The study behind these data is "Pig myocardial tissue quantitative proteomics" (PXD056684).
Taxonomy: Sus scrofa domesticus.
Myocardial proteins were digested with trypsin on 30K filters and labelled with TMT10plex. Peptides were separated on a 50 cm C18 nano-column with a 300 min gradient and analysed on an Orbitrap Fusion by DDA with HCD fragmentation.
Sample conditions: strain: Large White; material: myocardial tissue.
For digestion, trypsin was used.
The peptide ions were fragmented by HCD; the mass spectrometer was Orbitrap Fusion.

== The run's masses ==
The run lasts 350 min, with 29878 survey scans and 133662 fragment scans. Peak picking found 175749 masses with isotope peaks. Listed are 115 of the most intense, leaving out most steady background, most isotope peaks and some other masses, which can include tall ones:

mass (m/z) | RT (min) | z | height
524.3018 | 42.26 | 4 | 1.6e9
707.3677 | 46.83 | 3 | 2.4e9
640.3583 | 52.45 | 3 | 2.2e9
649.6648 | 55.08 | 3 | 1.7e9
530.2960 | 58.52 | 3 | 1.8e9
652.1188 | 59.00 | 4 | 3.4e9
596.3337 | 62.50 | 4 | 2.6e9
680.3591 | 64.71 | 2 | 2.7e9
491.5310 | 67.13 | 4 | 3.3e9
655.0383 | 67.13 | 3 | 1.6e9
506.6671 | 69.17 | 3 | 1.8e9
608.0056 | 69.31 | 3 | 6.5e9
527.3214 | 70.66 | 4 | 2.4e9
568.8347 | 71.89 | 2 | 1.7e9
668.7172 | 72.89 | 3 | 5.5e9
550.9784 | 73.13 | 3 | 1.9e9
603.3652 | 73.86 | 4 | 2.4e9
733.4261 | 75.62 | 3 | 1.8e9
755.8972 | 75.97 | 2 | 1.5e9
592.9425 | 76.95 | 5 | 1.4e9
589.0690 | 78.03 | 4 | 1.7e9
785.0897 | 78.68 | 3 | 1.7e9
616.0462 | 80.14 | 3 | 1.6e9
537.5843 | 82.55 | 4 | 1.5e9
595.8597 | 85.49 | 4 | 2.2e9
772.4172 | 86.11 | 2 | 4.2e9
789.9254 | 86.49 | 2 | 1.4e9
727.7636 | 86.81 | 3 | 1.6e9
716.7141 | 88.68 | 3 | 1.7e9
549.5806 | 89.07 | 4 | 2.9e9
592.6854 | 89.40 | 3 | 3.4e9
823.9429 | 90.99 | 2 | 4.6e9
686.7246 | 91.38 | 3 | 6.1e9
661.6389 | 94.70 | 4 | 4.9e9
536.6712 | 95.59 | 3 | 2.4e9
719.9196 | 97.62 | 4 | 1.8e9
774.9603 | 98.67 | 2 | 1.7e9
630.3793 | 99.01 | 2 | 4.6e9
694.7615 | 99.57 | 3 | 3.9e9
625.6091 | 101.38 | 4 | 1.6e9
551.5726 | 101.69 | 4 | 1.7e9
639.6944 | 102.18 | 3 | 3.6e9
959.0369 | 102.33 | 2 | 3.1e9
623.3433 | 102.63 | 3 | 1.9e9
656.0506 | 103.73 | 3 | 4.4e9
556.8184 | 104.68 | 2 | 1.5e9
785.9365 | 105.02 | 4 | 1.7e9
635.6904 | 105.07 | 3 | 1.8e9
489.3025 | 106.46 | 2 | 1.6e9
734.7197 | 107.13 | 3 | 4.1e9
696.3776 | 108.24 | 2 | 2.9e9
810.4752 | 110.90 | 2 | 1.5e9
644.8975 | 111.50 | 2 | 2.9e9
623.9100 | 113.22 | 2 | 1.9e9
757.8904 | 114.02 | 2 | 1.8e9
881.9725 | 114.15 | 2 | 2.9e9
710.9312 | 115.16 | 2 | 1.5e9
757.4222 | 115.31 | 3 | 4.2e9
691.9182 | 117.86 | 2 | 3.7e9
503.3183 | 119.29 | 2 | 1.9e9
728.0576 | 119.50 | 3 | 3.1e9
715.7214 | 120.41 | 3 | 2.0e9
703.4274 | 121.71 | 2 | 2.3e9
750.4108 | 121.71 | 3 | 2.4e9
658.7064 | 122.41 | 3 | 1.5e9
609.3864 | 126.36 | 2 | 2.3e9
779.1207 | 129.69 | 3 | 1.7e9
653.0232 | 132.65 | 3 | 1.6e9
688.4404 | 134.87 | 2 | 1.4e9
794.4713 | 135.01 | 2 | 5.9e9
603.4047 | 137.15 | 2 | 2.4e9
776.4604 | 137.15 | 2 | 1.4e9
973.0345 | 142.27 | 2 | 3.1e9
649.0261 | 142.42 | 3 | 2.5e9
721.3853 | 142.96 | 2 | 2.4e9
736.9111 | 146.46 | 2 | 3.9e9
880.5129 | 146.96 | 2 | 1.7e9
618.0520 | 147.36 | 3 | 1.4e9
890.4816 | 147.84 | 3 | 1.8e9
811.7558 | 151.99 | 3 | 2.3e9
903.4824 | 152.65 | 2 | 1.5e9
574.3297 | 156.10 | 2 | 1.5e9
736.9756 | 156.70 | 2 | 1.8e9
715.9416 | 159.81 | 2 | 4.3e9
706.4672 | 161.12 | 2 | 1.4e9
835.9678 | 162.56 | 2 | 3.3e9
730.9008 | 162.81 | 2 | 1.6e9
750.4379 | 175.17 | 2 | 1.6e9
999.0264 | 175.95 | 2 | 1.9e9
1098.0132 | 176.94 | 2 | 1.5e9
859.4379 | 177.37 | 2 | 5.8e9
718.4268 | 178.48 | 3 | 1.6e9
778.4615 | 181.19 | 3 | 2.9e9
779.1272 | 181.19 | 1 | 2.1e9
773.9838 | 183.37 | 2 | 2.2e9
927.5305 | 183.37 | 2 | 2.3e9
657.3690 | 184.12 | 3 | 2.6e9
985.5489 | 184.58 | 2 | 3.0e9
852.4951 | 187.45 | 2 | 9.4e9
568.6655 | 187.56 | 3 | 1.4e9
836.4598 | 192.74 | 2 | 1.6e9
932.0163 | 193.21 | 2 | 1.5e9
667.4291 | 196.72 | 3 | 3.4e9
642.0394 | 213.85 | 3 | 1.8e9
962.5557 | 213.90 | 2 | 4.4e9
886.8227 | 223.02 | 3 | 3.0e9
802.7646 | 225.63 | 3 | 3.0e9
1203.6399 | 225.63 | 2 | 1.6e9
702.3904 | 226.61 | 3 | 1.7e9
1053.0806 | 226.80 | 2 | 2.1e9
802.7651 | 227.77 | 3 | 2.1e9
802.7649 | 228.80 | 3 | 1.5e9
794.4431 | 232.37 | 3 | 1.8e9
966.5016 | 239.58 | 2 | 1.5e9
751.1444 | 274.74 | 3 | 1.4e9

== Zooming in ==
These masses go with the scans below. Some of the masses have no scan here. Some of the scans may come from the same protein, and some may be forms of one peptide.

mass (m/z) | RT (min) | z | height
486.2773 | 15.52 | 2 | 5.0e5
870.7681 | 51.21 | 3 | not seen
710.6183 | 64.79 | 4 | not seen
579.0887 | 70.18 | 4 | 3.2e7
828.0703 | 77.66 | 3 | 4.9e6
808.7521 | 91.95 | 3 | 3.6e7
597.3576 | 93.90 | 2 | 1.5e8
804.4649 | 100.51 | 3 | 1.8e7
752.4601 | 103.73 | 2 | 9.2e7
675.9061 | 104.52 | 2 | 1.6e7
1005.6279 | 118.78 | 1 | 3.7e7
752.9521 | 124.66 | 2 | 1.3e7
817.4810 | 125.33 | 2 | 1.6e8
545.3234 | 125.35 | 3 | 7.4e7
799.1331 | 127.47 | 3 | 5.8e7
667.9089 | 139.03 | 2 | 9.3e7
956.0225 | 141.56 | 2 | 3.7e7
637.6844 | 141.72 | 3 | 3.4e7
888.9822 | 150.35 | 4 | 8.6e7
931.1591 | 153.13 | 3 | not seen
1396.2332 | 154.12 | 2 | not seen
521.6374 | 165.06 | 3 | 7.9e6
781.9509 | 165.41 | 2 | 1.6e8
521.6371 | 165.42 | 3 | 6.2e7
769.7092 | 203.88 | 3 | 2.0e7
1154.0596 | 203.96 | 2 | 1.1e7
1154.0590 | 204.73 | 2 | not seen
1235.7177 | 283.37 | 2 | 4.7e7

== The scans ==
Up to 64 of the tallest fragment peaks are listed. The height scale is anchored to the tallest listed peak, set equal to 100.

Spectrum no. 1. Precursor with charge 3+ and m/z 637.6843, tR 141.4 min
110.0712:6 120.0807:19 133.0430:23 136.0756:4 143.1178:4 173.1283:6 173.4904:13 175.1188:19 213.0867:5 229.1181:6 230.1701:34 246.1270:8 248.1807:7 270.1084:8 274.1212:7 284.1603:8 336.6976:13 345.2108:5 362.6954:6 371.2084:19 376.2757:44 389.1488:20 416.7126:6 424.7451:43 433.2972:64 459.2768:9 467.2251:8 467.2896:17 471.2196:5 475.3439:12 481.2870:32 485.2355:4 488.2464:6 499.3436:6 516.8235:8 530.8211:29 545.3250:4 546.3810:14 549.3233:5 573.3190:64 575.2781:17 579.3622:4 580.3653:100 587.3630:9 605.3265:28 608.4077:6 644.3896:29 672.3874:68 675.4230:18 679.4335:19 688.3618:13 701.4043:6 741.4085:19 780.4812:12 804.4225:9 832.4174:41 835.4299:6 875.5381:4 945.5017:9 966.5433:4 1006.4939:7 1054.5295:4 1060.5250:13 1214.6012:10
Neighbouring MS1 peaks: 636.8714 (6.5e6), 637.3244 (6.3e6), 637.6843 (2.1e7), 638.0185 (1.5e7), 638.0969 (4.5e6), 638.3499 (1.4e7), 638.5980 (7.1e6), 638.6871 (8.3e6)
What each peak is: 376.28 (y1 +K[TMT6plex]) | 433.30 (y2 +G) | 580.37 (y3 +F) | 679.43 (y4 +V) | 780.48 (y5 +T) | 966.54 (y7 +DA) | 459.28 (b3 +[TMT6plex]-AGT) | 573.32 (b4 +N) | 672.39 (b5 +V) | 832.42 (b6 +C[Carbamidomethyl]) | 945.50 (b7 +L) | 1060.53 (b8 +D) | 1214.60 (b10-H2O) | 545.33 (a4) | 644.39 (a5) | 804.42 (a6) | 229.12 (internal LD) | 246.13 (internal C[Carbamidomethyl]L-CO) | 274.12 (internal C[Carbamidomethyl]L) | 389.15 (internal C[Carbamidomethyl]LD) | 120.08 (immonium F) | 133.04 (immonium C(cam)) | 230.17 (cleaved tag)
What it could be:
  [TMT6plex]-AGTNVC[Carbamidomethyl]LDATVFGK[TMT6plex] (confidence 99%)
Source protein: Titin (A0A8D1CN76)

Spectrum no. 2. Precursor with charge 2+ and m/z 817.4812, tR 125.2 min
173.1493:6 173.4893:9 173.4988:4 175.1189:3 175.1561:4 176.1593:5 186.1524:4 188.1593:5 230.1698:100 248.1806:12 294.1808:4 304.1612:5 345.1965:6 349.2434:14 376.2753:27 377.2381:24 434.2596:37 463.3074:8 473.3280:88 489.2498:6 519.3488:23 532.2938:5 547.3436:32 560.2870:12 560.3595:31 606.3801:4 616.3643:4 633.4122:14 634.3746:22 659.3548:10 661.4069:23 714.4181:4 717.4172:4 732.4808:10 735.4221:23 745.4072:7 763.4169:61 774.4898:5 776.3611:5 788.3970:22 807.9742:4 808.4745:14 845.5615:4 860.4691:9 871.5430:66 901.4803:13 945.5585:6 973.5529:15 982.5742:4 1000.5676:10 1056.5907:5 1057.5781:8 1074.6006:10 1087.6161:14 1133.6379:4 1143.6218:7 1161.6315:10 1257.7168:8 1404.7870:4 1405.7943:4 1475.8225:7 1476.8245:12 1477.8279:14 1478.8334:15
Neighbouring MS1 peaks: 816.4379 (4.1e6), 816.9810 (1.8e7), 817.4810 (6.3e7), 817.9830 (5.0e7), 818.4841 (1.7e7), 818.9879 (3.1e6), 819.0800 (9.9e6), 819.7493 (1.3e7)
What each peak is: 376.28 (y1 +K[TMT6plex]) | 473.33 (y2 +P) | 560.36 (y3 +S) | 661.41 (y4 +T) | 774.49 (y5 +L) | 871.54 (y6 +P) | 1087.62 (y8 +SE) | 1257.72 (y10 +GI) | 377.24 (b1 +[TMT6plex]-F) | 434.26 (b2 +G) | 547.34 (b3 +I) | 634.37 (b4 +S) | 763.42 (b5 +E) | 860.47 (b6 +P) | 973.55 (b7 +L) | 1074.60 (b8 +T) | 1161.63 (b9 +S) | 982.57 (y7-H2O) | 616.36 (b4-H2O) | 745.41 (b5-H2O) | 1056.59 (b8-H2O) | 1143.62 (b9-H2O) | 349.24 (a1) | 519.35 (a3) | 606.38 (a4) | 735.42 (a5) | 945.56 (a7) | 1133.64 (a9) | 808.47 (p-H2O++) | 230.17 (cleaved tag)
What it could be:
  [TMT6plex]-FGISEPLTSPK[TMT6plex] (confidence 99%)
Source protein: Titin (A0A8D1CN76)
Probable co-eluting peptide: [TMT6plex]-DGSAVEIVGLSK[TMT6plex]/2 at m/z 816.98, with 463.31 (y2) | 489.25 (b3) | 560.29 (b4) | 633.41 (y4) | 659.35 (b5) | 732.48 (y5) | 788.40 (b6) | 845.56 (y6) | 901.48 (b7)

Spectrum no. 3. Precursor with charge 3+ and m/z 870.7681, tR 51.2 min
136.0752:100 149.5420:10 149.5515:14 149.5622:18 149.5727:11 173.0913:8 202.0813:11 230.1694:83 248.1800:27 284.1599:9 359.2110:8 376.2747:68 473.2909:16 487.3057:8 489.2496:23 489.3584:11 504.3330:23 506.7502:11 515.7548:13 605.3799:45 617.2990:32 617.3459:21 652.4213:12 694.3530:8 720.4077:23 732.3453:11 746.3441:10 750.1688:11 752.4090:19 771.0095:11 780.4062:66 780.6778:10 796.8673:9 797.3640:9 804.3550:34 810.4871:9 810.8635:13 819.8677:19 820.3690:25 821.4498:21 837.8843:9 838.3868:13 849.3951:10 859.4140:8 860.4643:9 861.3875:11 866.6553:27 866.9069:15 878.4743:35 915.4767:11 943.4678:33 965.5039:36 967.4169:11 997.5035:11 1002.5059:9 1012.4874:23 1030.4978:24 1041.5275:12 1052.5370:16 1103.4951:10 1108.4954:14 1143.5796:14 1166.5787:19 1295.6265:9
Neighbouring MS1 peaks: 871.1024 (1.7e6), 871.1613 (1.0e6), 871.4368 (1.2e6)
What each peak is: 376.27 (y1 +K[TMT6plex]) | 504.33 (y2 +Q) | 605.38 (y3 +T) | 720.41 (y4 +D) | 821.45 (y5 +T) | 878.47 (y6 +G) | 965.50 (y7 +S) | 1052.54 (y8 +S) | 1166.58 (y9 +N) | 1295.63 (y10 +E) | 473.29 (b2 +K[TMT6plex]D) | 617.35 (b4 +SG) | 780.41 (b5 +Y) | 943.47 (b6 +Y) | 1030.50 (b7 +S) | 515.75 (b7++) | 1143.58 (b8 +L) | 866.91 (b14++) | 487.31 (y2-NH3) | 860.46 (y6-H2O) | 1012.49 (b7-H2O) | 506.75 (b7-H2O++) | 752.41 (a5) | 915.48 (a6) | 1002.51 (a7) | 173.09 (internal TA) | 202.08 (internal NS) | 136.08 (immonium Y) | 230.17 (cleaved tag)
What it could be:
  K[TMT6plex]DSGYYSLTAENSSGTDTQK[TMT6plex] (confidence 98%)
Source protein: Titin (A0A8D1CN76)

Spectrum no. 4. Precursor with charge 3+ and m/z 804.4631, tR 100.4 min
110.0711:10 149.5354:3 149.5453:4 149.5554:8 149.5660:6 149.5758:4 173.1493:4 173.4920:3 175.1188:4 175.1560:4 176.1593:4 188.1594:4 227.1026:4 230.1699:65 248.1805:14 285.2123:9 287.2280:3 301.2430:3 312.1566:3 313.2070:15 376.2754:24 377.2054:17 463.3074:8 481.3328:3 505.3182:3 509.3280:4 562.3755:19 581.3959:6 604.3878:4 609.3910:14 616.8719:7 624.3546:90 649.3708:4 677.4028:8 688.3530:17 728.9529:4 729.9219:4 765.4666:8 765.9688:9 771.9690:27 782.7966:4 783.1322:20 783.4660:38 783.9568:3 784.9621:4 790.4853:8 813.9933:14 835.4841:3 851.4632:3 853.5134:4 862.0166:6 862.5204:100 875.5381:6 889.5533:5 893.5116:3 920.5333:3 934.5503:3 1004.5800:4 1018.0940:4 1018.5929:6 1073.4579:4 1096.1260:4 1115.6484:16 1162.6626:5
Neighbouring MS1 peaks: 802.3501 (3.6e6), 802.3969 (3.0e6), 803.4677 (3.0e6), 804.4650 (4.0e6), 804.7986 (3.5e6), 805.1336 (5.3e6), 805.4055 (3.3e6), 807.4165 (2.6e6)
What each peak is: 376.28 (y1 +K[TMT6plex]) | 463.31 (y2 +S) | 562.38 (y3 +V) | 677.40 (y4 +D) | 790.49 (y5 +I) | 889.55 (y6 +V) | 1018.59 (y7 +E) | 1115.65 (y8 +P) | 765.47 (y10++ +GK[TMT6plex]) | 813.99 (y11++ +P) | 862.52 (y12++ +P) | 1018.09 (y15++ +PVD) | 377.21 (b1 +[TMT6plex]-M[Oxidation]) | 688.35 (b4 +PVD) | 853.51 (y12-H2O++) | 509.33 (b3-CH4SO) | 624.35 (b4-CH4SO) | 783.13 (p-CH4SO+++) | 312.16 (internal PVD) | 609.39 (internal PPGK[TMT6plex]) | 835.48 (internal PPGK[TMT6plex]PE) | 230.17 (cleaved tag) | 765.97 (y10++ isotope) | 783.47 (p-CH4SO+++ isotope)
What it could be:
  [TMT6plex]-M[Oxidation]PVDPPGK[TMT6plex]PEVIDVSK[TMT6plex] (confidence 99%)
Source protein: Titin (A0A8D1CN76)

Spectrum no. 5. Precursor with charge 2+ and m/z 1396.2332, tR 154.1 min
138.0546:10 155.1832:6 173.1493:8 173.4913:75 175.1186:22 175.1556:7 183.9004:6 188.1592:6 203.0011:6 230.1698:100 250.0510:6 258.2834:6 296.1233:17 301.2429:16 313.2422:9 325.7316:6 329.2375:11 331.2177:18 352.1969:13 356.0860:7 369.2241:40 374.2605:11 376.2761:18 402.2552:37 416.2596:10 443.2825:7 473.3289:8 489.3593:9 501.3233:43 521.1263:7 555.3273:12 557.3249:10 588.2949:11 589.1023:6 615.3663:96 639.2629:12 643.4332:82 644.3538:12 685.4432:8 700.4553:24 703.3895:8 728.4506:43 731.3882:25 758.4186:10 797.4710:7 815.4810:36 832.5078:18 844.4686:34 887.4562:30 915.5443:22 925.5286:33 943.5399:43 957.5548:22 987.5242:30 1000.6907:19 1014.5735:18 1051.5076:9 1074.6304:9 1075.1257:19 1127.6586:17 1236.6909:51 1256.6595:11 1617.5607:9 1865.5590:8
What each peak is: 175.12 (y1 +R) | 369.22 (y3 +PP) | 555.33 (y5 +SV) | 1236.69 (y12) | 331.22 (b1 +[TMT6plex]-T) | 402.26 (b2 +A) | 501.32 (b3 +V) | 615.37 (b4 +N) | 728.45 (b5 +I) | 815.48 (b6 +S) | 943.54 (b7 +Q) | 1256.66 (b10 +PSE) | 352.20 (y3-NH3) | 797.47 (b6-H2O) | 925.53 (b7-H2O) | 374.26 (a2) | 473.33 (a3) | 700.46 (a5) | 915.54 (a7) | 230.17 (cleaved tag)
What it could be:
  [TMT6plex]-TAVNISQPSEPSDPVTIAAESVPPR (confidence 99%)
Source protein: Titin (A0A8D1CN76)

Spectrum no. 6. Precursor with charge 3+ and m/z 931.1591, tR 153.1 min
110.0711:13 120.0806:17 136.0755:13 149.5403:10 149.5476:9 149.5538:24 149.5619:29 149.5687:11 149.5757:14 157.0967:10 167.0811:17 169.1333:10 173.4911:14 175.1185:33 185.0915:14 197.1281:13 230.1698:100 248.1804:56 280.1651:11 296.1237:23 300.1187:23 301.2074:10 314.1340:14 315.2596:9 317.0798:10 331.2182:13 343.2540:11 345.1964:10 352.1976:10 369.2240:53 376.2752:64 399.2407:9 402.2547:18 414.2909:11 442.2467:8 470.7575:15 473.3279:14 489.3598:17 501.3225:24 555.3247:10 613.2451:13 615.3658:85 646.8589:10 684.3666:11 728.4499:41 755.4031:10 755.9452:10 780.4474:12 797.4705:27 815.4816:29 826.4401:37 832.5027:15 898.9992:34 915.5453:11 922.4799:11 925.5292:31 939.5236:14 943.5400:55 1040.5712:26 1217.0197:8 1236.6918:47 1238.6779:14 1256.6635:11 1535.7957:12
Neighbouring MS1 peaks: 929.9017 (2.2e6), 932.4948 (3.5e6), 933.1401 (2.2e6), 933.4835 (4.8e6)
The same neutral mass as scan 5, at another charge. Recurring here: scan 5's b5, b6, b7, b10, y1, y3, y5 and y12.
What each peak is: 175.12 (y1 +R) | 369.22 (y3 +PP) | 555.32 (y5 +SV) | 684.37 (y6 +E) | 755.40 (y7 +A) | 826.44 (y8 +A) | 939.52 (y9 +I) | 1040.57 (y10 +T) | 1236.69 (y12 +PV) | 1535.80 (y15 +PSD) | 331.22 (b1 +[TMT6plex]-T) | 402.25 (b2 +A) | 501.32 (b3 +V) | 615.37 (b4 +N) | 728.45 (b5 +I) | 815.48 (b6 +S) | 943.54 (b7 +Q) | 1256.66 (b10 +PSE) | 352.20 (y3-NH3) | 797.47 (b6-H2O) | 925.53 (b7-H2O) | 473.33 (a3) | 915.55 (a7) | 157.10 (internal PS-CO) | 167.08 (internal PS-H2O) | 169.13 (internal PV-CO) | 185.09 (internal PS) | 197.13 (internal PV) | 296.12 (internal PSE-H2O) | 300.12 (internal PSD) | 314.13 (internal PSE) | 613.25 (internal PSEPSD) | 230.17 (cleaved tag)
What it could be:
  [TMT6plex]-TAVNISQPSEPSDPVTIAAESVPPR (confidence 99%)
Source protein: Titin (A0A8D1CN76)

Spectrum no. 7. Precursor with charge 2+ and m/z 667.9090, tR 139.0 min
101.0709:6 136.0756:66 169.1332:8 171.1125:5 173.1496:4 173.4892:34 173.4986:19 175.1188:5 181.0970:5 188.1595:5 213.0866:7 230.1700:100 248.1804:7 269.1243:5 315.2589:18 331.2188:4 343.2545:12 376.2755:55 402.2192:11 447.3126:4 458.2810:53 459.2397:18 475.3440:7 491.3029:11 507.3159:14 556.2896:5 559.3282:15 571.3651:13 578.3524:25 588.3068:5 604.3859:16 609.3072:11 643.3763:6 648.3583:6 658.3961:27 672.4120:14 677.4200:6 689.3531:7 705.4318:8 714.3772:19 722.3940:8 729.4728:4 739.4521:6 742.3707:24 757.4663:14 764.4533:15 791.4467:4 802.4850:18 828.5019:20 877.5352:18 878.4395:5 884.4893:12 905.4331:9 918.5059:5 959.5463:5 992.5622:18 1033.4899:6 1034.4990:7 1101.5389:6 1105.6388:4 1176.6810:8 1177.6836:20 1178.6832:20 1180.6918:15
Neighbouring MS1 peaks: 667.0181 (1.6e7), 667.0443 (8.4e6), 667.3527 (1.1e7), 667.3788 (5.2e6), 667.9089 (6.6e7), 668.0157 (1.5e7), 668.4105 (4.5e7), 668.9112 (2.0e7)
What each peak is: 376.28 (y1 +K[TMT6plex]) | 507.32 (y2 +M) | 578.35 (y3 +A) | 677.42 (y4 +V) | 764.45 (y5 +S) | 877.54 (y6 +L) | 992.56 (y7 +D) | 343.25 (b1 +[TMT6plex]-I) | 458.28 (b2 +D) | 571.37 (b3 +L) | 658.40 (b4 +S) | 757.47 (b5 +V) | 828.50 (b6 +A) | 959.55 (b7 +M) | 739.45 (b5-H2O) | 315.26 (a1) | 729.47 (a5) | 230.17 (cleaved tag)
What it could be:
  [TMT6plex]-IDLSVAMK[TMT6plex] (confidence 99%)
Source protein: Titin (A0A8D1CN76)
Probable co-eluting peptide: [TMT6plex]-TVEIPDPVGAGEEVK[TMT6plex]/3 at m/z 666.71, with 475.34 (y2) | 559.33 (b3) | 604.39 (y3) | 672.41 (b4) | 884.49 (b6) | 918.51 (y7)

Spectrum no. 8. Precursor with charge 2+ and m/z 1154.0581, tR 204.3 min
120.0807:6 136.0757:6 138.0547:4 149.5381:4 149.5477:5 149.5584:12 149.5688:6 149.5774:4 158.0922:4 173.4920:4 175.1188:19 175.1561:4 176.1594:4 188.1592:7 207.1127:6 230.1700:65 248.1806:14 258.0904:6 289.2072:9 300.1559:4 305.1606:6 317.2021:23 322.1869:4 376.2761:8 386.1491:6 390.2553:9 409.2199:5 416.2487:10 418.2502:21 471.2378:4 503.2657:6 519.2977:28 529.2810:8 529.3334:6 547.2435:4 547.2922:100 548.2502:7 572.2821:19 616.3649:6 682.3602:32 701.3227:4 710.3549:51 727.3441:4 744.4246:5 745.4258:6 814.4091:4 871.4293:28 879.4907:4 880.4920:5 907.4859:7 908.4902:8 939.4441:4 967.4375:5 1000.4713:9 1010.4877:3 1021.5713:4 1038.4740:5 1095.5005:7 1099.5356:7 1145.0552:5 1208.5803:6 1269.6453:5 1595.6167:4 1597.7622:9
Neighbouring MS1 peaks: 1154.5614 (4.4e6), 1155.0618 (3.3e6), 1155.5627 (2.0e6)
What each peak is: 175.12 (y1 +R) | 322.19 (y2 +F) | 409.22 (y3 +S) | 572.28 (y4 +Y) | 701.32 (y5 +E) | 814.41 (y6 +L) | 871.43 (y7 +G) | 1000.47 (y8 +E) | 1099.54 (y9 +V) | 1269.65 (y11 +GL) | 1597.76 (y14 +PC[Carbamidomethyl]A) | 317.20 (b1 +[TMT6plex]-S) | 418.25 (b2 +T) | 547.29 (b3 +E) | 710.35 (b4 +Y) | 967.44 (b6 +PC[Carbamidomethyl]) | 1038.47 (b7 +A) | 1095.50 (b8 +G) | 1208.58 (b9 +L) | 158.09 (y1-NH3) | 305.16 (y2-NH3) | 529.28 (b3-H2O) | 289.21 (a1) | 390.26 (a2) | 519.30 (a3) | 682.36 (a4) | 939.44 (a6) | 1145.06 (p-H2O++) | 258.09 (internal PC[Carbamidomethyl]) | 300.16 (internal EGL) | 386.15 (internal PC[Carbamidomethyl]AG) | 120.08 (immonium F) | 136.08 (immonium Y) | 230.17 (cleaved tag)
What it could be:
  [TMT6plex]-STEYPC[Carbamidomethyl]AGLVEGLEYSFR (confidence 99%)
Source protein: Titin (A0A8D1CN76)

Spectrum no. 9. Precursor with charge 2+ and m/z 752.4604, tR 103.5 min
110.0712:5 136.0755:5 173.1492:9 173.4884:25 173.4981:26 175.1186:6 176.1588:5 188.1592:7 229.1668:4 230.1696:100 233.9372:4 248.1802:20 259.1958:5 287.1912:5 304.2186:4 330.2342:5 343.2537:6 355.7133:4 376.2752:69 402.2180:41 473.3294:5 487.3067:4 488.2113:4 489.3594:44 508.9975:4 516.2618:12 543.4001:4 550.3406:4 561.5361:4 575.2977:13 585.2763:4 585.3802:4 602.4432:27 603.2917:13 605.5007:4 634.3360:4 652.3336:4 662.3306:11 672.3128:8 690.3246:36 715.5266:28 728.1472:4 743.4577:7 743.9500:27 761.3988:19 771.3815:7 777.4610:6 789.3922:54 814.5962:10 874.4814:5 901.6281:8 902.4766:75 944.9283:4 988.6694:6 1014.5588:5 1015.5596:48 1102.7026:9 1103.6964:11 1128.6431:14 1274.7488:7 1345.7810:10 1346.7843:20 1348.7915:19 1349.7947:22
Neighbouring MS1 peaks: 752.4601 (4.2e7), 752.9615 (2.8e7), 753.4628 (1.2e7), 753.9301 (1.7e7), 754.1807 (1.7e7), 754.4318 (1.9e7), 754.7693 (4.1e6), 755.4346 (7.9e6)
What each peak is: 376.28 (y1 +K[TMT6plex]) | 489.36 (y2 +I) | 602.44 (y3 +I) | 715.53 (y4 +L) | 814.60 (y5 +V) | 901.63 (y6 +S) | 1102.70 (y8 +NS) | 287.19 (b1 +[TMT6plex]-G) | 402.22 (b2 +D) | 516.26 (b3 +N) | 603.29 (b4 +S) | 690.32 (b5 +S) | 789.39 (b6 +V) | 902.48 (b7 +L) | 1015.56 (b8 +I) | 1128.64 (b9 +I) | 585.28 (b4-H2O) | 672.31 (b5-H2O) | 771.38 (b6-H2O) | 259.20 (a1) | 575.30 (a4) | 662.33 (a5) | 761.40 (a6) | 874.48 (a7) | 743.46 (p-H2O++) | 743.95 (p-NH3++) | 230.17 (cleaved tag) | 1103.70 (y8 isotope)
What it could be:
  [TMT6plex]-GDNSSVLIIK[TMT6plex] (confidence 99%)
Source protein: Titin (A0A8D1CN76)

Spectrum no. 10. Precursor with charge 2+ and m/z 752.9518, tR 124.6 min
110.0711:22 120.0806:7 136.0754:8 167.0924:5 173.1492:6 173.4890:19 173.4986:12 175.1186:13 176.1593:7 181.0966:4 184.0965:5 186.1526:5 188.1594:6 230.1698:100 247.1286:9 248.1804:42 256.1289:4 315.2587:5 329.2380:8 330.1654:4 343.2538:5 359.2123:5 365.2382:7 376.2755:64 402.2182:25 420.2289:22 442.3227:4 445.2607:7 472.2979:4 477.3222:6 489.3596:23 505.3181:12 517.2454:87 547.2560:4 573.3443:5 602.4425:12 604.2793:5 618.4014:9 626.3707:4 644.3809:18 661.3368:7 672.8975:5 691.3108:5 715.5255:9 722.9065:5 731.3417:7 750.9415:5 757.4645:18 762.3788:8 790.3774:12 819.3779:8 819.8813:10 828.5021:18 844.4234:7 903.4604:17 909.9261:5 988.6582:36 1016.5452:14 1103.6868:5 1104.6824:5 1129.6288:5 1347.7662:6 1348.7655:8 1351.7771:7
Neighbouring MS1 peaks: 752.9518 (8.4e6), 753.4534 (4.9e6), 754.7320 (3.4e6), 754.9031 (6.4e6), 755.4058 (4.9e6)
Relative to scan 9, this peptide measures about 0.98 Da heavier. Recurring here: that scan's b2, y1, y2, y3 and y4. Moved by the same mass: that scan's b3 to 517.25, b4 to 604.28, b5 to 691.31, b6 to 790.38, b7 to 903.46.
What each peak is: 376.28 (y1 +K[TMT6plex]) | 489.36 (y2 +I) | 602.44 (y3 +I) | 715.53 (y4 +L) | 988.66 (y7 +SSV) | 1103.69 (y8 +N[Deamidated]) | 402.22 (b2 +[TMT6plex]-GD) | 517.25 (b3 +N[Deamidated]) | 604.28 (b4 +S) | 691.31 (b5 +S) | 790.38 (b6 +V) | 903.46 (b7 +L) | 1016.55 (b8 +I) | 1129.63 (b9 +I) | 762.38 (a6) | 230.17 (cleaved tag) | 1104.68 (y8 isotope)
What it could be:
  [TMT6plex]-GDN[Deamidated]SSVLIIK[TMT6plex] (confidence 99%)
Source protein: Titin (A0A8D1CN76)

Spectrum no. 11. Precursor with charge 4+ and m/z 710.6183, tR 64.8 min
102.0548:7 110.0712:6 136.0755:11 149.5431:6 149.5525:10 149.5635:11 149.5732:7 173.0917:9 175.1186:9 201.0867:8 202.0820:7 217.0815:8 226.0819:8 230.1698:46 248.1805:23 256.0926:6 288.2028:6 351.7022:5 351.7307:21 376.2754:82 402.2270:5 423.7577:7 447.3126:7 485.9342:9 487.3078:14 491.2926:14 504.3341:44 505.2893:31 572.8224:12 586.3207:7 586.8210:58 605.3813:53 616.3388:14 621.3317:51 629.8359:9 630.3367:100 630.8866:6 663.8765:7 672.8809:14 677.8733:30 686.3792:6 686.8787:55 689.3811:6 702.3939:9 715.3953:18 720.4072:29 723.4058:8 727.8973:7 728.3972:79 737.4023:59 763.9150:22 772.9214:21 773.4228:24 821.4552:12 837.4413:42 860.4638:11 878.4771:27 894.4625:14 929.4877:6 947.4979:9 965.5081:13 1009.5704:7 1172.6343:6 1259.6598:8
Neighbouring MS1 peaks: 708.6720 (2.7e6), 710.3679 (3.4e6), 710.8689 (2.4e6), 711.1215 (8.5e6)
Compared with scan 3, the neutral mass is about 229.16 Da heavier. Recurring here: scan 3's y1, y2, y3, y4, y5, y6 and y7. Moved by the same mass, divided by the ion's charge: scan 3's b5 to 1009.57, b6 to 1172.63, b7 to 1259.66, b7++ to 630.34.
What each peak is: 376.28 (y1 +K[TMT6plex]) | 504.33 (y2 +Q) | 605.38 (y3 +T) | 720.41 (y4 +D) | 821.46 (y5 +T) | 878.48 (y6 +G) | 965.51 (y7 +S) | 351.73 (b2++ +[TMT6plex]-K[TMT6plex]D) | 423.76 (b4++ +SG) | 1009.57 (b5 +Y) | 505.29 (b5++) | 1172.63 (b6 +Y) | 586.82 (b6++) | 1259.66 (b7 +S) | 630.34 (b7++) | 686.88 (b8++ +L) | 737.40 (b9++ +T) | 772.92 (b10++ +A) | 837.44 (b11++ +E) | 894.46 (b12++ +N) | 487.31 (y2-NH3) | 702.39 (y4-H2O) | 351.70 (y4-H2O++) | 402.23 (y5-H2O++) | 860.46 (y6-H2O) | 947.50 (y7-H2O) | 621.33 (b7-H2O++) | 677.87 (b8-H2O++) | 728.40 (b9-H2O++) | 763.92 (b10-H2O++) | 173.09 (internal TA) | 201.09 (internal AE) | 202.08 (internal NS) | 217.08 (internal TD) | 102.05 (immonium E) | 136.08 (immonium Y) | 230.17 (cleaved tag) | 773.42 (b10++ isotope)
What it could be:
  [TMT6plex]-K[TMT6plex]DSGYYSLTAENSSGTDTQK[TMT6plex] (confidence 99%)
Source protein: Titin (A0A8D1CN76)

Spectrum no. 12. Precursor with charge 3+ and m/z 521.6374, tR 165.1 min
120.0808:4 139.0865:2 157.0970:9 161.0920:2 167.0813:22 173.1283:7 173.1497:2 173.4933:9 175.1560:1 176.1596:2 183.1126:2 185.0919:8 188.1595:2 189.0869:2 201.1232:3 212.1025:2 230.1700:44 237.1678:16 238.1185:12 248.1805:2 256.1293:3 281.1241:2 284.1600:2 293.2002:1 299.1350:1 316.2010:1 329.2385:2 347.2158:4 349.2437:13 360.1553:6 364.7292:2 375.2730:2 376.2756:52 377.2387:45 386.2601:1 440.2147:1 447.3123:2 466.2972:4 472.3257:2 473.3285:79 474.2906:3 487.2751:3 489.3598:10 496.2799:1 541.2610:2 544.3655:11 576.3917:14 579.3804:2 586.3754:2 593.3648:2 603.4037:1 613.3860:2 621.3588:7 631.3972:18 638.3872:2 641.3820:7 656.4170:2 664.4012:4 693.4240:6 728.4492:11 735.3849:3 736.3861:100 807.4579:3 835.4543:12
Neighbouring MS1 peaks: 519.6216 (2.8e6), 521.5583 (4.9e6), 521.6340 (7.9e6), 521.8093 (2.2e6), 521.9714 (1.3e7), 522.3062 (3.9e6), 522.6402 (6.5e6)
What each peak is: 376.28 (y1 +K[TMT6plex]) | 473.33 (y2 +P) | 237.17 (y2++) | 544.37 (y3 +A) | 631.40 (y4 +S) | 316.20 (y4++) | 728.45 (y5 +P) | 364.73 (y5++) | 377.24 (b1 +[TMT6plex]-F) | 474.29 (b2 +P) | 621.36 (b3 +F) | 736.39 (b4 +D) | 835.45 (b5 +V) | 613.39 (y4-H2O) | 349.24 (a1) | 593.36 (a3) | 807.46 (a5) | 157.10 (internal PS-CO) | 167.08 (internal PS-H2O) | 185.09 (internal PS) | 238.12 (internal PSA-H2O) | 256.13 (internal PSA) | 284.16 (internal VPS) | 360.16 (internal PFD) | 120.08 (immonium F) | 230.17 (cleaved tag)
What it could be:
  [TMT6plex]-FPFDVPSAPK[TMT6plex] (confidence 99%)
Source protein: Titin (A0A8D1CN76)

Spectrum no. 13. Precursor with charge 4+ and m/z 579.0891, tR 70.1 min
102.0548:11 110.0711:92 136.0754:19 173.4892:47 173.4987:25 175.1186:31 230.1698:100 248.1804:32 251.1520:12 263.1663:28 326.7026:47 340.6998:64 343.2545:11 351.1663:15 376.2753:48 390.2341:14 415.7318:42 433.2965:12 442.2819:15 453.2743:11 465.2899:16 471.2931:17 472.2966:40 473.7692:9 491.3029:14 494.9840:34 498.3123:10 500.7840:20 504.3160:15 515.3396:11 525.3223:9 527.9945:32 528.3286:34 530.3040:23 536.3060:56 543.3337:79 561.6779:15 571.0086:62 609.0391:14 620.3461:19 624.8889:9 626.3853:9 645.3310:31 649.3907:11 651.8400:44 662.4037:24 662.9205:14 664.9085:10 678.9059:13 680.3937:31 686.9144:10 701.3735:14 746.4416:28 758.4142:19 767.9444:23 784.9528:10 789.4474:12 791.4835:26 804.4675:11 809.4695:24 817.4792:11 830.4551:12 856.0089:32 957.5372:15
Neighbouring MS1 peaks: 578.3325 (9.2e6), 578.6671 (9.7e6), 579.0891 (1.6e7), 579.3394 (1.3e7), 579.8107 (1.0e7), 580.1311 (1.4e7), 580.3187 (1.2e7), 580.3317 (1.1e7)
What each peak is: 376.28 (y1 +K[TMT6plex]) | 536.31 (y2 +C[Carbamidomethyl]) | 649.39 (y3 +I) | 746.44 (y4 +P) | 957.54 (y6 +PN) | 767.94 (y9++ +YGK[TMT6plex]) | 817.48 (y10++ +V) | 343.25 (b1 +[TMT6plex]-I) | 472.30 (b2 +E) | 543.33 (b3 +A) | 680.39 (b4 +H) | 340.70 (b4++) | 390.23 (b5++ +V) | 678.91 (b8++ +YGK[TMT6plex]) | 525.32 (b3-H2O) | 515.34 (a3) | 626.39 (internal GK[TMT6plex]PN) | 102.05 (immonium E) | 110.07 (immonium H) | 136.08 (immonium Y) | 230.17 (cleaved tag)
What it could be:
  [TMT6plex]-IEAHVYGK[TMT6plex]PNPIC[Carbamidomethyl]K[TMT6plex] (confidence 99%)
Source protein: Titin (A0A8D1CN76)

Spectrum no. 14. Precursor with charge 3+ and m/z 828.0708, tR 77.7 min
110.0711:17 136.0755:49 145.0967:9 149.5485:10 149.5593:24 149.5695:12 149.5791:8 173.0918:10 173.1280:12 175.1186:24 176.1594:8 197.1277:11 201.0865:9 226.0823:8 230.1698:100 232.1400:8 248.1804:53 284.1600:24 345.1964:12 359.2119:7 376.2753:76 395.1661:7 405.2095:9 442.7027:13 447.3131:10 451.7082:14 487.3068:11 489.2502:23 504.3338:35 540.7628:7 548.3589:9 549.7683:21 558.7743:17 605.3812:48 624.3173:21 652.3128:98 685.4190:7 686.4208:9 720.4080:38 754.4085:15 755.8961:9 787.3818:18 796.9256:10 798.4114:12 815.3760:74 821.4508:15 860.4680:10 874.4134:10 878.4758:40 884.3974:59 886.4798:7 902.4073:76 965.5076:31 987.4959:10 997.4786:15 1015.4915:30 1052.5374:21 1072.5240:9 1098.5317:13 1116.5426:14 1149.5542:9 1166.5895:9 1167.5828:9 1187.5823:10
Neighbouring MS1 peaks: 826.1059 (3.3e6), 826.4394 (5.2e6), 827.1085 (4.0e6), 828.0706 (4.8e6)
Compared with scan 3, this peptide measures about 128.09 Da lighter. The peaks in common include that scan's y2, y3, y4, y5, y6, y7, y8 and y9. Shifted by that mass: that scan's b2 to 345.20 (b1 here), b4 to 489.25 (b3 here), b5 to 652.31 (b4 here), b6 to 815.38 (b5 here), b7 to 902.41 (b6 here).
What each peak is: 376.28 (y1 +K[TMT6plex]) | 504.33 (y2 +Q) | 605.38 (y3 +T) | 720.41 (y4 +D) | 821.45 (y5 +T) | 878.48 (y6 +G) | 965.51 (y7 +S) | 1052.54 (y8 +S) | 1166.59 (y9 +N) | 997.48 (y16++) | 345.20 (b1 +[TMT6plex]-D) | 489.25 (b3 +SG) | 652.31 (b4 +Y) | 815.38 (b5 +Y) | 902.41 (b6 +S) | 1015.49 (b7 +L) | 1116.54 (b8 +T) | 1187.58 (b9 +A) | 487.31 (y2-NH3) | 860.47 (y6-H2O) | 1149.55 (y9-NH3) | 884.40 (b6-H2O) | 1098.53 (b8-H2O) | 624.32 (a4) | 787.38 (a5) | 874.41 (a6) | 987.50 (a7) | 145.10 (internal TA-CO) | 173.09 (internal TA) | 201.09 (internal AE) | 136.08 (immonium Y) | 230.17 (cleaved tag) | 1167.58 (y9 isotope)
What it could be:
  [TMT6plex]-DSGYYSLTAENSSGTDTQK[TMT6plex] (confidence 99%)
Source protein: Titin (A0A8D1CN76)

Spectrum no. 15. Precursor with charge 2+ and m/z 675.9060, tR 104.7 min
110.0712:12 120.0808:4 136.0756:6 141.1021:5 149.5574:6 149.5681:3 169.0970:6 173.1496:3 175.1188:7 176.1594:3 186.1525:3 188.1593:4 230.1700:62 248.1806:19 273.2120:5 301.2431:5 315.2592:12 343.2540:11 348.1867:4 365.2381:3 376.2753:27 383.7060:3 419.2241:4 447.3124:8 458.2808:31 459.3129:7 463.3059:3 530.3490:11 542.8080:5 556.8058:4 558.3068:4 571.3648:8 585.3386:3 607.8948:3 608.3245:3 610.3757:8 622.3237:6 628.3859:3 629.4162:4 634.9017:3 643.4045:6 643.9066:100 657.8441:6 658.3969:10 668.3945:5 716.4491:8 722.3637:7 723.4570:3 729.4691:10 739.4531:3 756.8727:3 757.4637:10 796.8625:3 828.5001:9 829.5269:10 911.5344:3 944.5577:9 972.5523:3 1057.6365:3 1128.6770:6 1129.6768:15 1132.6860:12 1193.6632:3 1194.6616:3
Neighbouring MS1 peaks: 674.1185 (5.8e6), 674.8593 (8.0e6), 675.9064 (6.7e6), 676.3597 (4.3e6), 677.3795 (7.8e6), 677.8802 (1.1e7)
Against scan 7, the neutral mass is about 15.99 Da heavier. The peaks in common include scan 7's b1, b2, b3, b4, b5, b6 and y1.
What each peak is: 376.28 (y1 +K[TMT6plex]) | 343.25 (b1 +[TMT6plex]-I) | 458.28 (b2 +D) | 571.36 (b3 +L) | 658.40 (b4 +S) | 757.46 (b5 +V) | 828.50 (b6 +A) | 459.31 (y2-CH4SO) | 530.35 (y3-CH4SO) | 629.42 (y4-CH4SO) | 716.45 (y5-CH4SO) | 944.56 (y7-CH4SO) | 739.45 (b5-H2O) | 911.53 (b7-CH4SO) | 315.26 (a1) | 729.47 (a5) | 643.91 (p-CH4SO++) | 230.17 (cleaved tag)
What it could be:
  [TMT6plex]-IDLSVAM[Oxidation]K[TMT6plex] (confidence 99%)
Source protein: Titin (A0A8D1CN76)

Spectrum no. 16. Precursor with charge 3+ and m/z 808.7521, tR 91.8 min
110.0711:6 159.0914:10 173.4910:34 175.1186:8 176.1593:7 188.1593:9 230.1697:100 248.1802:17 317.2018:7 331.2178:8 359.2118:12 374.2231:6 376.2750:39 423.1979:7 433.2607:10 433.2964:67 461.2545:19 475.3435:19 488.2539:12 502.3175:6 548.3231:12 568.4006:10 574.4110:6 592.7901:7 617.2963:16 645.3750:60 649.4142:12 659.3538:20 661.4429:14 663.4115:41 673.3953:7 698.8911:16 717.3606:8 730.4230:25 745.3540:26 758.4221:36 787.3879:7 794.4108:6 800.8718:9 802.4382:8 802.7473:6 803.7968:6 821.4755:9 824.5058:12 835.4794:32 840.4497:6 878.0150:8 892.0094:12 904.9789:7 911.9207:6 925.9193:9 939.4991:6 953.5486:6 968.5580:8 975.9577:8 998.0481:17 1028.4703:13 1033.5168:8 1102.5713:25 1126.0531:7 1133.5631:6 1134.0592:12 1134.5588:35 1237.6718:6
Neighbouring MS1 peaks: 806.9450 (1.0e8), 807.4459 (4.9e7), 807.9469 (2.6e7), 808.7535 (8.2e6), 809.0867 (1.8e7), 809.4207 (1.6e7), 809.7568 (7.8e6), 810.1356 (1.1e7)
What each peak is: 376.28 (y1 +K[TMT6plex]) | 475.34 (y2 +V) | 574.41 (y3 +V) | 661.44 (y4 +S) | 824.51 (y5 +Y) | 953.55 (y6 +E) | 698.89 (y9++ +RWT) | 840.45 (y12++ +PAD) | 1033.52 (y15++ +EEQ) | 359.21 (b1 +[TMT6plex]-E) | 488.25 (b2 +E) | 617.30 (b3 +E) | 745.35 (b4 +Q) | 1028.47 (b7 +PAD) | 592.79 (b8++ +R) | 800.87 (b11++ +WTE) | 925.92 (b13++ +YS) | 331.22 (a1) | 717.36 (a4) | 802.75 (p-H2O+++) | 159.09 (immonium W) | 230.17 (cleaved tag)
What it could be:
  [TMT6plex]-EEEQPADRWTEYSVVK[TMT6plex] (confidence 99%)
Source protein: Titin (A0A8D1CN76)

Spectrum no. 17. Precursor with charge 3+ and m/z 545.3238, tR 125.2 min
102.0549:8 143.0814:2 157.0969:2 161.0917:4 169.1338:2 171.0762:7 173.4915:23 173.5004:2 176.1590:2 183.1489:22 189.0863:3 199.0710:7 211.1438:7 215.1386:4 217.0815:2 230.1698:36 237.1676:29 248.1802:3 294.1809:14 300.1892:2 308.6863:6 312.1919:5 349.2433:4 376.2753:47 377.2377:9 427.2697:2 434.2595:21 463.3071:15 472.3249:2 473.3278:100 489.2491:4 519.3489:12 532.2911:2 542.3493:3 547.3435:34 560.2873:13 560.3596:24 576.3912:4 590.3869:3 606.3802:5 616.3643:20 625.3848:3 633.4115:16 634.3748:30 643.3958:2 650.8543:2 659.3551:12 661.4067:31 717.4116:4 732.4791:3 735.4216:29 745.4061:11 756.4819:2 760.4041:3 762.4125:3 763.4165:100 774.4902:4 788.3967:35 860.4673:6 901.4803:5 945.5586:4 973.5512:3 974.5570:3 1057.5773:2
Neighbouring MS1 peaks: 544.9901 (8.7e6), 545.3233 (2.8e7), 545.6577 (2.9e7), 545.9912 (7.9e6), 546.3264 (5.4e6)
Same neutral mass as scan 2, at another charge and at about the same time. Recurring here: scan 2's b5, b6, b7, y1, y2, y3, y4 and y5.
What each peak is: 376.28 (y1 +K[TMT6plex]) | 473.33 (y2 +P) | 237.17 (y2++) | 560.36 (y3 +S) | 661.41 (y4 +T) | 774.49 (y5 +L) | 377.24 (b1 +[TMT6plex]-F) | 434.26 (b2 +G) | 547.34 (b3 +I) | 634.37 (b4 +S) | 763.42 (b5 +E) | 860.47 (b6 +P) | 973.55 (b7 +L) | 542.35 (y3-H2O) | 643.40 (y4-H2O) | 756.48 (y5-H2O) | 427.27 (y6-H2O++) | 616.36 (b4-H2O) | 745.41 (b5-H2O) | 349.24 (a1) | 519.35 (a3) | 606.38 (a4) | 735.42 (a5) | 945.56 (a7) | 161.09 (internal TS-CO) | 171.08 (internal TS-H2O) | 183.15 (internal PL-CO) | 189.09 (internal TS) | 199.07 (internal SE-H2O) | 211.14 (internal PL) | 215.14 (internal LT) | 217.08 (internal SE) | 294.18 (internal PLT-H2O) | 312.19 (internal PLT) | 102.05 (immonium E) | 230.17 (cleaved tag) | 974.56 (b7 isotope)
What it could be:
  [TMT6plex]-FGISEPLTSPK[TMT6plex] (confidence 99%)
Source protein: Titin (A0A8D1CN76)
Probable co-eluting peptide: [TMT6plex]-DGSAVEIVGLSK[TMT6plex]/3 at m/z 544.99, with 463.31 (y2) | 489.25 (b3) | 560.29 (b4) | 576.39 (y3) | 633.41 (y4) | 659.36 (b5) | 732.48 (y5) | 788.40 (b6) | 901.48 (b7) | 1057.58 (b9)

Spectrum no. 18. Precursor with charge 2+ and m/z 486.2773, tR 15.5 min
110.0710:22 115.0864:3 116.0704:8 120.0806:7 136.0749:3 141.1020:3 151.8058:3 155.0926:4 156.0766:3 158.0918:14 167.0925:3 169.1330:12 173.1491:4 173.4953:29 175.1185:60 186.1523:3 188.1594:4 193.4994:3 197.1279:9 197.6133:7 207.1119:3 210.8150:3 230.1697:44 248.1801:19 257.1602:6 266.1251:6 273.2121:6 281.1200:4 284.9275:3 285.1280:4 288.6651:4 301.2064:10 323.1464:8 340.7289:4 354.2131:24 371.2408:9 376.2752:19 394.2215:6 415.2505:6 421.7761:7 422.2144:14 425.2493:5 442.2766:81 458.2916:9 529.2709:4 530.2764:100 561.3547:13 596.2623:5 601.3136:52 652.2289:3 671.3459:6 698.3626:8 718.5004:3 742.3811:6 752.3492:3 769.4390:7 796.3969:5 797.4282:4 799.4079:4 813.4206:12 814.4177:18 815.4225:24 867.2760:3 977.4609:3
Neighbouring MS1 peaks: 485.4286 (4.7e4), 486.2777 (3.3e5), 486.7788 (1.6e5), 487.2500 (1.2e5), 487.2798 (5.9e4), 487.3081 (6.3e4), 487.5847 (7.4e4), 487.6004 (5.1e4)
What each peak is: 175.12 (y1 +R) | 371.24 (y3 +PV) | 442.28 (y4 +A) | 671.35 (y6 +ND) | 301.21 (b1 +[TMT6plex]-A) | 415.25 (b2 +N) | 530.28 (b3 +D) | 601.31 (b4 +A) | 698.36 (b5 +P) | 797.43 (b6 +V) | 158.09 (y1-NH3) | 257.16 (y2-NH3) | 354.21 (y3-NH3) | 425.25 (y4-NH3) | 273.21 (a1) | 769.44 (a6) | 169.13 (internal PV-CO) | 197.13 (internal PV) | 230.17 (cleaved tag)
What it could be:
  [TMT6plex]-ANDAPVR (confidence 99%)
Source protein: Titin (A0A8D1CN76)

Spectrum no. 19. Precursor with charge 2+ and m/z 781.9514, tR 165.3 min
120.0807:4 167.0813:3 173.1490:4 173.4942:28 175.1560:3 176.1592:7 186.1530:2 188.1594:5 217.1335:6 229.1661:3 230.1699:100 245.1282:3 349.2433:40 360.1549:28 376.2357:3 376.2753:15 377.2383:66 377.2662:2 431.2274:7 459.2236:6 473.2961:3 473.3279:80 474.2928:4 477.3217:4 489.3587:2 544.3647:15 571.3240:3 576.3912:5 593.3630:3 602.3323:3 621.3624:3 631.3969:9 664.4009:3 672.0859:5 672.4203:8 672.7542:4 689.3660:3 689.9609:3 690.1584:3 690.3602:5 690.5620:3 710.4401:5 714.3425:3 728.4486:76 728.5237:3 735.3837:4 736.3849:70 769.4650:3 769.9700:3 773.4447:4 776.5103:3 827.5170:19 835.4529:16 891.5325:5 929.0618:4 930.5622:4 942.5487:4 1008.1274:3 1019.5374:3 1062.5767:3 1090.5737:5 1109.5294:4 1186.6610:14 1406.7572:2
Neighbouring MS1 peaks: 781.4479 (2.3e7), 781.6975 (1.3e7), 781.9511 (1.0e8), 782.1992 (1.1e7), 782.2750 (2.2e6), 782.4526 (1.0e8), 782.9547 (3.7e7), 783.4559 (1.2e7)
The same neutral mass as scan 12, at another charge and at about the same time. Shared peaks include that scan's b3, b4, b5, y1, y2, y3, y4 and y5.
What each peak is: 376.28 (y1 +K[TMT6plex]) | 473.33 (y2 +P) | 544.36 (y3 +A) | 631.40 (y4 +S) | 728.45 (y5 +P) | 827.52 (y6 +V) | 942.55 (y7 +D) | 1186.66 (y9 +PF) | 377.24 (b1 +[TMT6plex]-F) | 474.29 (b2 +P) | 621.36 (b3 +F) | 736.38 (b4 +D) | 835.45 (b5 +V) | 1019.54 (b7 +PS) | 1090.57 (b8 +A) | 710.44 (y5-H2O) | 349.24 (a1) | 593.36 (a3) | 1062.58 (a8) | 773.44 (p-NH3++) | 217.13 (internal PF-CO) | 245.13 (internal PF) | 360.15 (internal PFD) | 459.22 (internal PFDV) | 120.08 (immonium F) | 230.17 (cleaved tag)
What it could be:
  [TMT6plex]-FPFDVPSAPK[TMT6plex] (confidence 99%)
Source protein: Titin (A0A8D1CN76)

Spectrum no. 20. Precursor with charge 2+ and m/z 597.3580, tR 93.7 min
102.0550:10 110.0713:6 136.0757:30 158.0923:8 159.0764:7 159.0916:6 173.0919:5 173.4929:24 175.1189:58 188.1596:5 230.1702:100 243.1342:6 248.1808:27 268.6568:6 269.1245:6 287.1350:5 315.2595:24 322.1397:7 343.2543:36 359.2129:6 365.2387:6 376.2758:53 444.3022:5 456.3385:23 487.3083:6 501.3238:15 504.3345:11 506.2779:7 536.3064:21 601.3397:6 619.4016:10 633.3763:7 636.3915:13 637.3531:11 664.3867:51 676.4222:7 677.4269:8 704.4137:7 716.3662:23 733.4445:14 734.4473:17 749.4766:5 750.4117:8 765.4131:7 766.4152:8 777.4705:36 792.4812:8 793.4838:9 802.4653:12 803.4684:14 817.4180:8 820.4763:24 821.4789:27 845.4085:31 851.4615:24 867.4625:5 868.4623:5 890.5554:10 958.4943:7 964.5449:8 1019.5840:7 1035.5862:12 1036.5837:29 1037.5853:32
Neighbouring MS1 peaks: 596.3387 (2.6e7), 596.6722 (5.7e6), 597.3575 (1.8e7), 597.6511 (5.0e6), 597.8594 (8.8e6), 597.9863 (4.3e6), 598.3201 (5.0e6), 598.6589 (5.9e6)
What each peak is: 175.12 (y1 +R) | 750.41 (y6) | 851.46 (y7 +T) | 343.25 (b1 +[TMT6plex]-I) | 444.30 (b2 +T) | 501.32 (b3 +G) | 664.39 (b4 +Y) | 777.47 (b5 +I) | 890.56 (b6 +I) | 158.09 (y1-NH3) | 287.14 (y2-NH3) | 315.26 (a1) | 636.39 (a4) | 749.48 (a5) | 322.14 (internal TGY) | 102.06 (immonium E) | 136.08 (immonium Y) | 230.17 (cleaved tag)
What it could be:
  [TMT6plex]-ITGYIIER (confidence 50%)
  [TMT6plex]-ITGYLIER (confidence 50%)
Source protein: Titin (A0A8D1CN76)

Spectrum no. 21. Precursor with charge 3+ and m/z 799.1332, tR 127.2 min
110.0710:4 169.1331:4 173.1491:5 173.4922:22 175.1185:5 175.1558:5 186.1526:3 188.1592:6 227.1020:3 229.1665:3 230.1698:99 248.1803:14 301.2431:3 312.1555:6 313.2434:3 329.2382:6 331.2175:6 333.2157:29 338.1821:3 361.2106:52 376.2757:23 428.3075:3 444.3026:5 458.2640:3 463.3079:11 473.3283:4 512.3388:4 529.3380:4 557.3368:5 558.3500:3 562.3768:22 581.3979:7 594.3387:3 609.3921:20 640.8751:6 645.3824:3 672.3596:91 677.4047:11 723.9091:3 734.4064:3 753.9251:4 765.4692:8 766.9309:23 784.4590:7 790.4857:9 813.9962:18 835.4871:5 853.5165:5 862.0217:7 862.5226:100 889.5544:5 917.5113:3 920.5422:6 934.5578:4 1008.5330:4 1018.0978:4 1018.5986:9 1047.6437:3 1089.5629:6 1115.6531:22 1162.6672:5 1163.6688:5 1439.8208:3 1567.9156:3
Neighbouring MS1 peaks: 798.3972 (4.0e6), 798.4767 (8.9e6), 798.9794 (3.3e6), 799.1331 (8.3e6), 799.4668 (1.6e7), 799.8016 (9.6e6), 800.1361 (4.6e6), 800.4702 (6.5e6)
Compared with scan 4, the neutral mass is about 15.99 Da lighter. The peaks in common include that scan's y5, y6, y7, y8, y10++, y11++, y12++ and y15++. Moved by the same mass: scan 4's b1 to 361.21, b4 to 672.36.
What each peak is: 376.28 (y1 +K[TMT6plex]) | 463.31 (y2 +S) | 562.38 (y3 +V) | 677.40 (y4 +D) | 790.49 (y5 +I) | 889.55 (y6 +V) | 1018.60 (y7 +E) | 1115.65 (y8 +P) | 765.47 (y10++ +GK[TMT6plex]) | 814.00 (y11++ +P) | 862.52 (y12++ +P) | 1018.10 (y15++ +PVD) | 361.21 (b1 +[TMT6plex]-M) | 458.26 (b2 +P) | 557.34 (b3 +V) | 672.36 (b4 +D) | 640.88 (b8++) | 753.93 (b10++ +PE) | 917.51 (b13++ +VID) | 853.52 (y12-H2O++) | 333.22 (a1) | 529.34 (a3) | 227.10 (internal PE) | 312.16 (internal PVD) | 512.34 (internal PGK[TMT6plex]) | 609.39 (internal PPGK[TMT6plex]) | 835.49 (internal PPGK[TMT6plex]PE) | 230.17 (cleaved tag)
What it could be:
  [TMT6plex]-MPVDPPGK[TMT6plex]PEVIDVSK[TMT6plex] (confidence 99%)
Source protein: Titin (A0A8D1CN76)

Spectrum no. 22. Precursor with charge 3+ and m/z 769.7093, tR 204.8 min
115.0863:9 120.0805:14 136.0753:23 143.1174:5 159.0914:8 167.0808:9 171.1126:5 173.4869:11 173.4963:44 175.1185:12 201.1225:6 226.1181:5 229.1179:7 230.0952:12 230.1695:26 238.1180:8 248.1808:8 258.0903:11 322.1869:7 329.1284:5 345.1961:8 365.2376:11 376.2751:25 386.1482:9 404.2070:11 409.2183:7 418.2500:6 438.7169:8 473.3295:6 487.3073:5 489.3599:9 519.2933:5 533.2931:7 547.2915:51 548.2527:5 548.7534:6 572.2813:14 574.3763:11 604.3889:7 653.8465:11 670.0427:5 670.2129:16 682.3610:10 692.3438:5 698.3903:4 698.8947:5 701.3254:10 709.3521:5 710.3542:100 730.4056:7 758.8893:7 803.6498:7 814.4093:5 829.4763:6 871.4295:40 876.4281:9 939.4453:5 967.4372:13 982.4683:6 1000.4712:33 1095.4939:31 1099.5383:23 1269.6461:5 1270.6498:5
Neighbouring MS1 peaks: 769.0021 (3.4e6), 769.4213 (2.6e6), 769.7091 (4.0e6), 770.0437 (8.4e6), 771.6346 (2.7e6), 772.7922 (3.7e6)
The same neutral mass as scan 8, at another charge. Shared peaks include scan 8's y3, y4, y5, y6, y7, y8, y9 and y11.
What each peak is: 175.12 (y1 +R) | 322.19 (y2 +F) | 409.22 (y3 +S) | 572.28 (y4 +Y) | 701.33 (y5 +E) | 814.41 (y6 +L) | 871.43 (y7 +G) | 1000.47 (y8 +E) | 1099.54 (y9 +V) | 1269.65 (y11 +GL) | 418.25 (b2 +[TMT6plex]-ST) | 547.29 (b3 +E) | 710.35 (b4 +Y) | 967.44 (b6 +PC[Carbamidomethyl]) | 1095.49 (b8 +AG) | 982.47 (y8-H2O) | 692.34 (b4-H2O) | 519.29 (a3) | 682.36 (a4) | 939.45 (a6) | 143.12 (internal GL-CO) | 171.11 (internal GL) | 201.12 (internal VE-CO) | 229.12 (internal VE) | 230.10 (internal PC[Carbamidomethyl]-CO) | 258.09 (internal PC[Carbamidomethyl]) | 329.13 (internal PC[Carbamidomethyl]A) | 386.15 (internal PC[Carbamidomethyl]AG) | 120.08 (immonium F) | 136.08 (immonium Y) | 230.17 (cleaved tag) | 1270.65 (y11 isotope)
What it could be:
  [TMT6plex]-STEYPC[Carbamidomethyl]AGLVEGLEYSFR (confidence 99%)
Source protein: Titin (A0A8D1CN76)

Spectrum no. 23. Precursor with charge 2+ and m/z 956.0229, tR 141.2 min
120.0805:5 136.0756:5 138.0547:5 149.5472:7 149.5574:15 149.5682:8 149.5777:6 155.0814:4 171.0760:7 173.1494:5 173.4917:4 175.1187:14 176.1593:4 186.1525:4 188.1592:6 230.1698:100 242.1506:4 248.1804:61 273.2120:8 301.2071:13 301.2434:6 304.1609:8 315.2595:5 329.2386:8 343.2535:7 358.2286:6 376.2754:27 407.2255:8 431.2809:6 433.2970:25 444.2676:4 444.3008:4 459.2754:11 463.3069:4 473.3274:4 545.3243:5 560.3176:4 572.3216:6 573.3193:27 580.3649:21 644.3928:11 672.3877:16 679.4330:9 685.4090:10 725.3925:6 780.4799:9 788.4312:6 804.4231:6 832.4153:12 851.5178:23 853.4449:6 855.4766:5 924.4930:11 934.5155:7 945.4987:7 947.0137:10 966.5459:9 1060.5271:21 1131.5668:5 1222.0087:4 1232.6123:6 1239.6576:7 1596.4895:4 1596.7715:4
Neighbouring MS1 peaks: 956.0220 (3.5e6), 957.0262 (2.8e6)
The same neutral mass as scan 1, in a different charge state and at about the same time. The peaks in common include that scan's b7, b8, y1, y2, y3, y4, y5 and y7.
What each peak is: 376.28 (y1 +K[TMT6plex]) | 433.30 (y2 +G) | 580.36 (y3 +F) | 679.43 (y4 +V) | 780.48 (y5 +T) | 851.52 (y6 +A) | 966.55 (y7 +D) | 1239.66 (y9 +C[Carbamidomethyl]L) | 301.21 (b1 +[TMT6plex]-A) | 358.23 (b2 +G) | 459.28 (b3 +T) | 573.32 (b4 +N) | 672.39 (b5 +V) | 832.42 (b6 +C[Carbamidomethyl]) | 945.50 (b7 +L) | 1060.53 (b8 +D) | 1131.57 (b9 +A) | 1232.61 (b10 +T) | 273.21 (a1) | 431.28 (a3) | 545.32 (a4) | 644.39 (a5) | 804.42 (a6) | 947.01 (p-H2O++) | 120.08 (immonium F) | 230.17 (cleaved tag)
What it could be:
  [TMT6plex]-AGTNVC[Carbamidomethyl]LDATVFGK[TMT6plex] (confidence 99%)
Source protein: Titin (A0A8D1CN76)

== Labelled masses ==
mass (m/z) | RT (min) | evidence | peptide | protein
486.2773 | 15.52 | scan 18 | [TMT6plex]-ANDAPVR | Titin (A0A8D1CN76)
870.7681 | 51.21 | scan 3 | K[TMT6plex]DSGYYSLTAENSSGTDTQK[TMT6plex] | Titin (A0A8D1CN76)
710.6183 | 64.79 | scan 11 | [TMT6plex]-K[TMT6plex]DSGYYSLTAENSSGTDTQK[TMT6plex] | Titin (A0A8D1CN76)
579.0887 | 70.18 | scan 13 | [TMT6plex]-IEAHVYGK[TMT6plex]PNPIC[Carbamidomethyl]K[TMT6plex] | Titin (A0A8D1CN76)
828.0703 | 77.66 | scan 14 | [TMT6plex]-DSGYYSLTAENSSGTDTQK[TMT6plex] | Titin (A0A8D1CN76)
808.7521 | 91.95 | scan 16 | [TMT6plex]-EEEQPADRWTEYSVVK[TMT6plex] | Titin (A0A8D1CN76)
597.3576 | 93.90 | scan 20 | [TMT6plex]-ITGYIIER (I or L uncertain) | Titin (A0A8D1CN76)
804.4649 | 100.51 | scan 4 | [TMT6plex]-M[Oxidation]PVDPPGK[TMT6plex]PEVIDVSK[TMT6plex] | Titin (A0A8D1CN76)
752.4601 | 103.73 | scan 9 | [TMT6plex]-GDNSSVLIIK[TMT6plex] | Titin (A0A8D1CN76)
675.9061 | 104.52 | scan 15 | [TMT6plex]-IDLSVAM[Oxidation]K[TMT6plex] | Titin (A0A8D1CN76)
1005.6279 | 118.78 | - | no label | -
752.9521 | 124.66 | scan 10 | [TMT6plex]-GDN[Deamidated]SSVLIIK[TMT6plex] | Titin (A0A8D1CN76)
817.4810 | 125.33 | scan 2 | [TMT6plex]-FGISEPLTSPK[TMT6plex] | Titin (A0A8D1CN76)
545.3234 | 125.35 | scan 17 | [TMT6plex]-FGISEPLTSPK[TMT6plex] | Titin (A0A8D1CN76)
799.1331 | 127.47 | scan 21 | [TMT6plex]-MPVDPPGK[TMT6plex]PEVIDVSK[TMT6plex] | Titin (A0A8D1CN76)
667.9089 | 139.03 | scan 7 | [TMT6plex]-IDLSVAMK[TMT6plex] | Titin (A0A8D1CN76)
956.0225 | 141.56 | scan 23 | [TMT6plex]-AGTNVC[Carbamidomethyl]LDATVFGK[TMT6plex] | Titin (A0A8D1CN76)
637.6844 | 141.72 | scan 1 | [TMT6plex]-AGTNVC[Carbamidomethyl]LDATVFGK[TMT6plex] | Titin (A0A8D1CN76)
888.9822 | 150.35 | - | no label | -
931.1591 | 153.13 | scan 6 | [TMT6plex]-TAVNISQPSEPSDPVTIAAESVPPR | Titin (A0A8D1CN76)
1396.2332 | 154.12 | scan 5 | [TMT6plex]-TAVNISQPSEPSDPVTIAAESVPPR | Titin (A0A8D1CN76)
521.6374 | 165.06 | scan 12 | [TMT6plex]-FPFDVPSAPK[TMT6plex] | Titin (A0A8D1CN76)
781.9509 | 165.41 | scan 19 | [TMT6plex]-FPFDVPSAPK[TMT6plex] | Titin (A0A8D1CN76)
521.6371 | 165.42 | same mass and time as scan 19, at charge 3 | [TMT6plex]-FPFDVPSAPK[TMT6plex] | Titin (A0A8D1CN76)
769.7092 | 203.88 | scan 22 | [TMT6plex]-STEYPC[Carbamidomethyl]AGLVEGLEYSFR | Titin (A0A8D1CN76)
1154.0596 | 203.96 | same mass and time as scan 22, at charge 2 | [TMT6plex]-STEYPC[Carbamidomethyl]AGLVEGLEYSFR | Titin (A0A8D1CN76)
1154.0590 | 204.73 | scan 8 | [TMT6plex]-STEYPC[Carbamidomethyl]AGLVEGLEYSFR | Titin (A0A8D1CN76)
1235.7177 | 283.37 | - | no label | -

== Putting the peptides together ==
- Scans 1, 2, 3, 4, 5, 6, 7, 8, 9, 10, 11, 12, 13, 14, 15, 16, 17, 18, 19, 20, 21, 22 and 23: 14 peptides of Titin (A0A8D1CN76). These scans cover residues 12436-12451, 12515-12528, 12547-12556, 12561-12580, 12669-12679, 12684-12693, 12720-12727, 12738-12762, 12785-12800, 12867-12899 and 12906-12919 of its 27023 residues.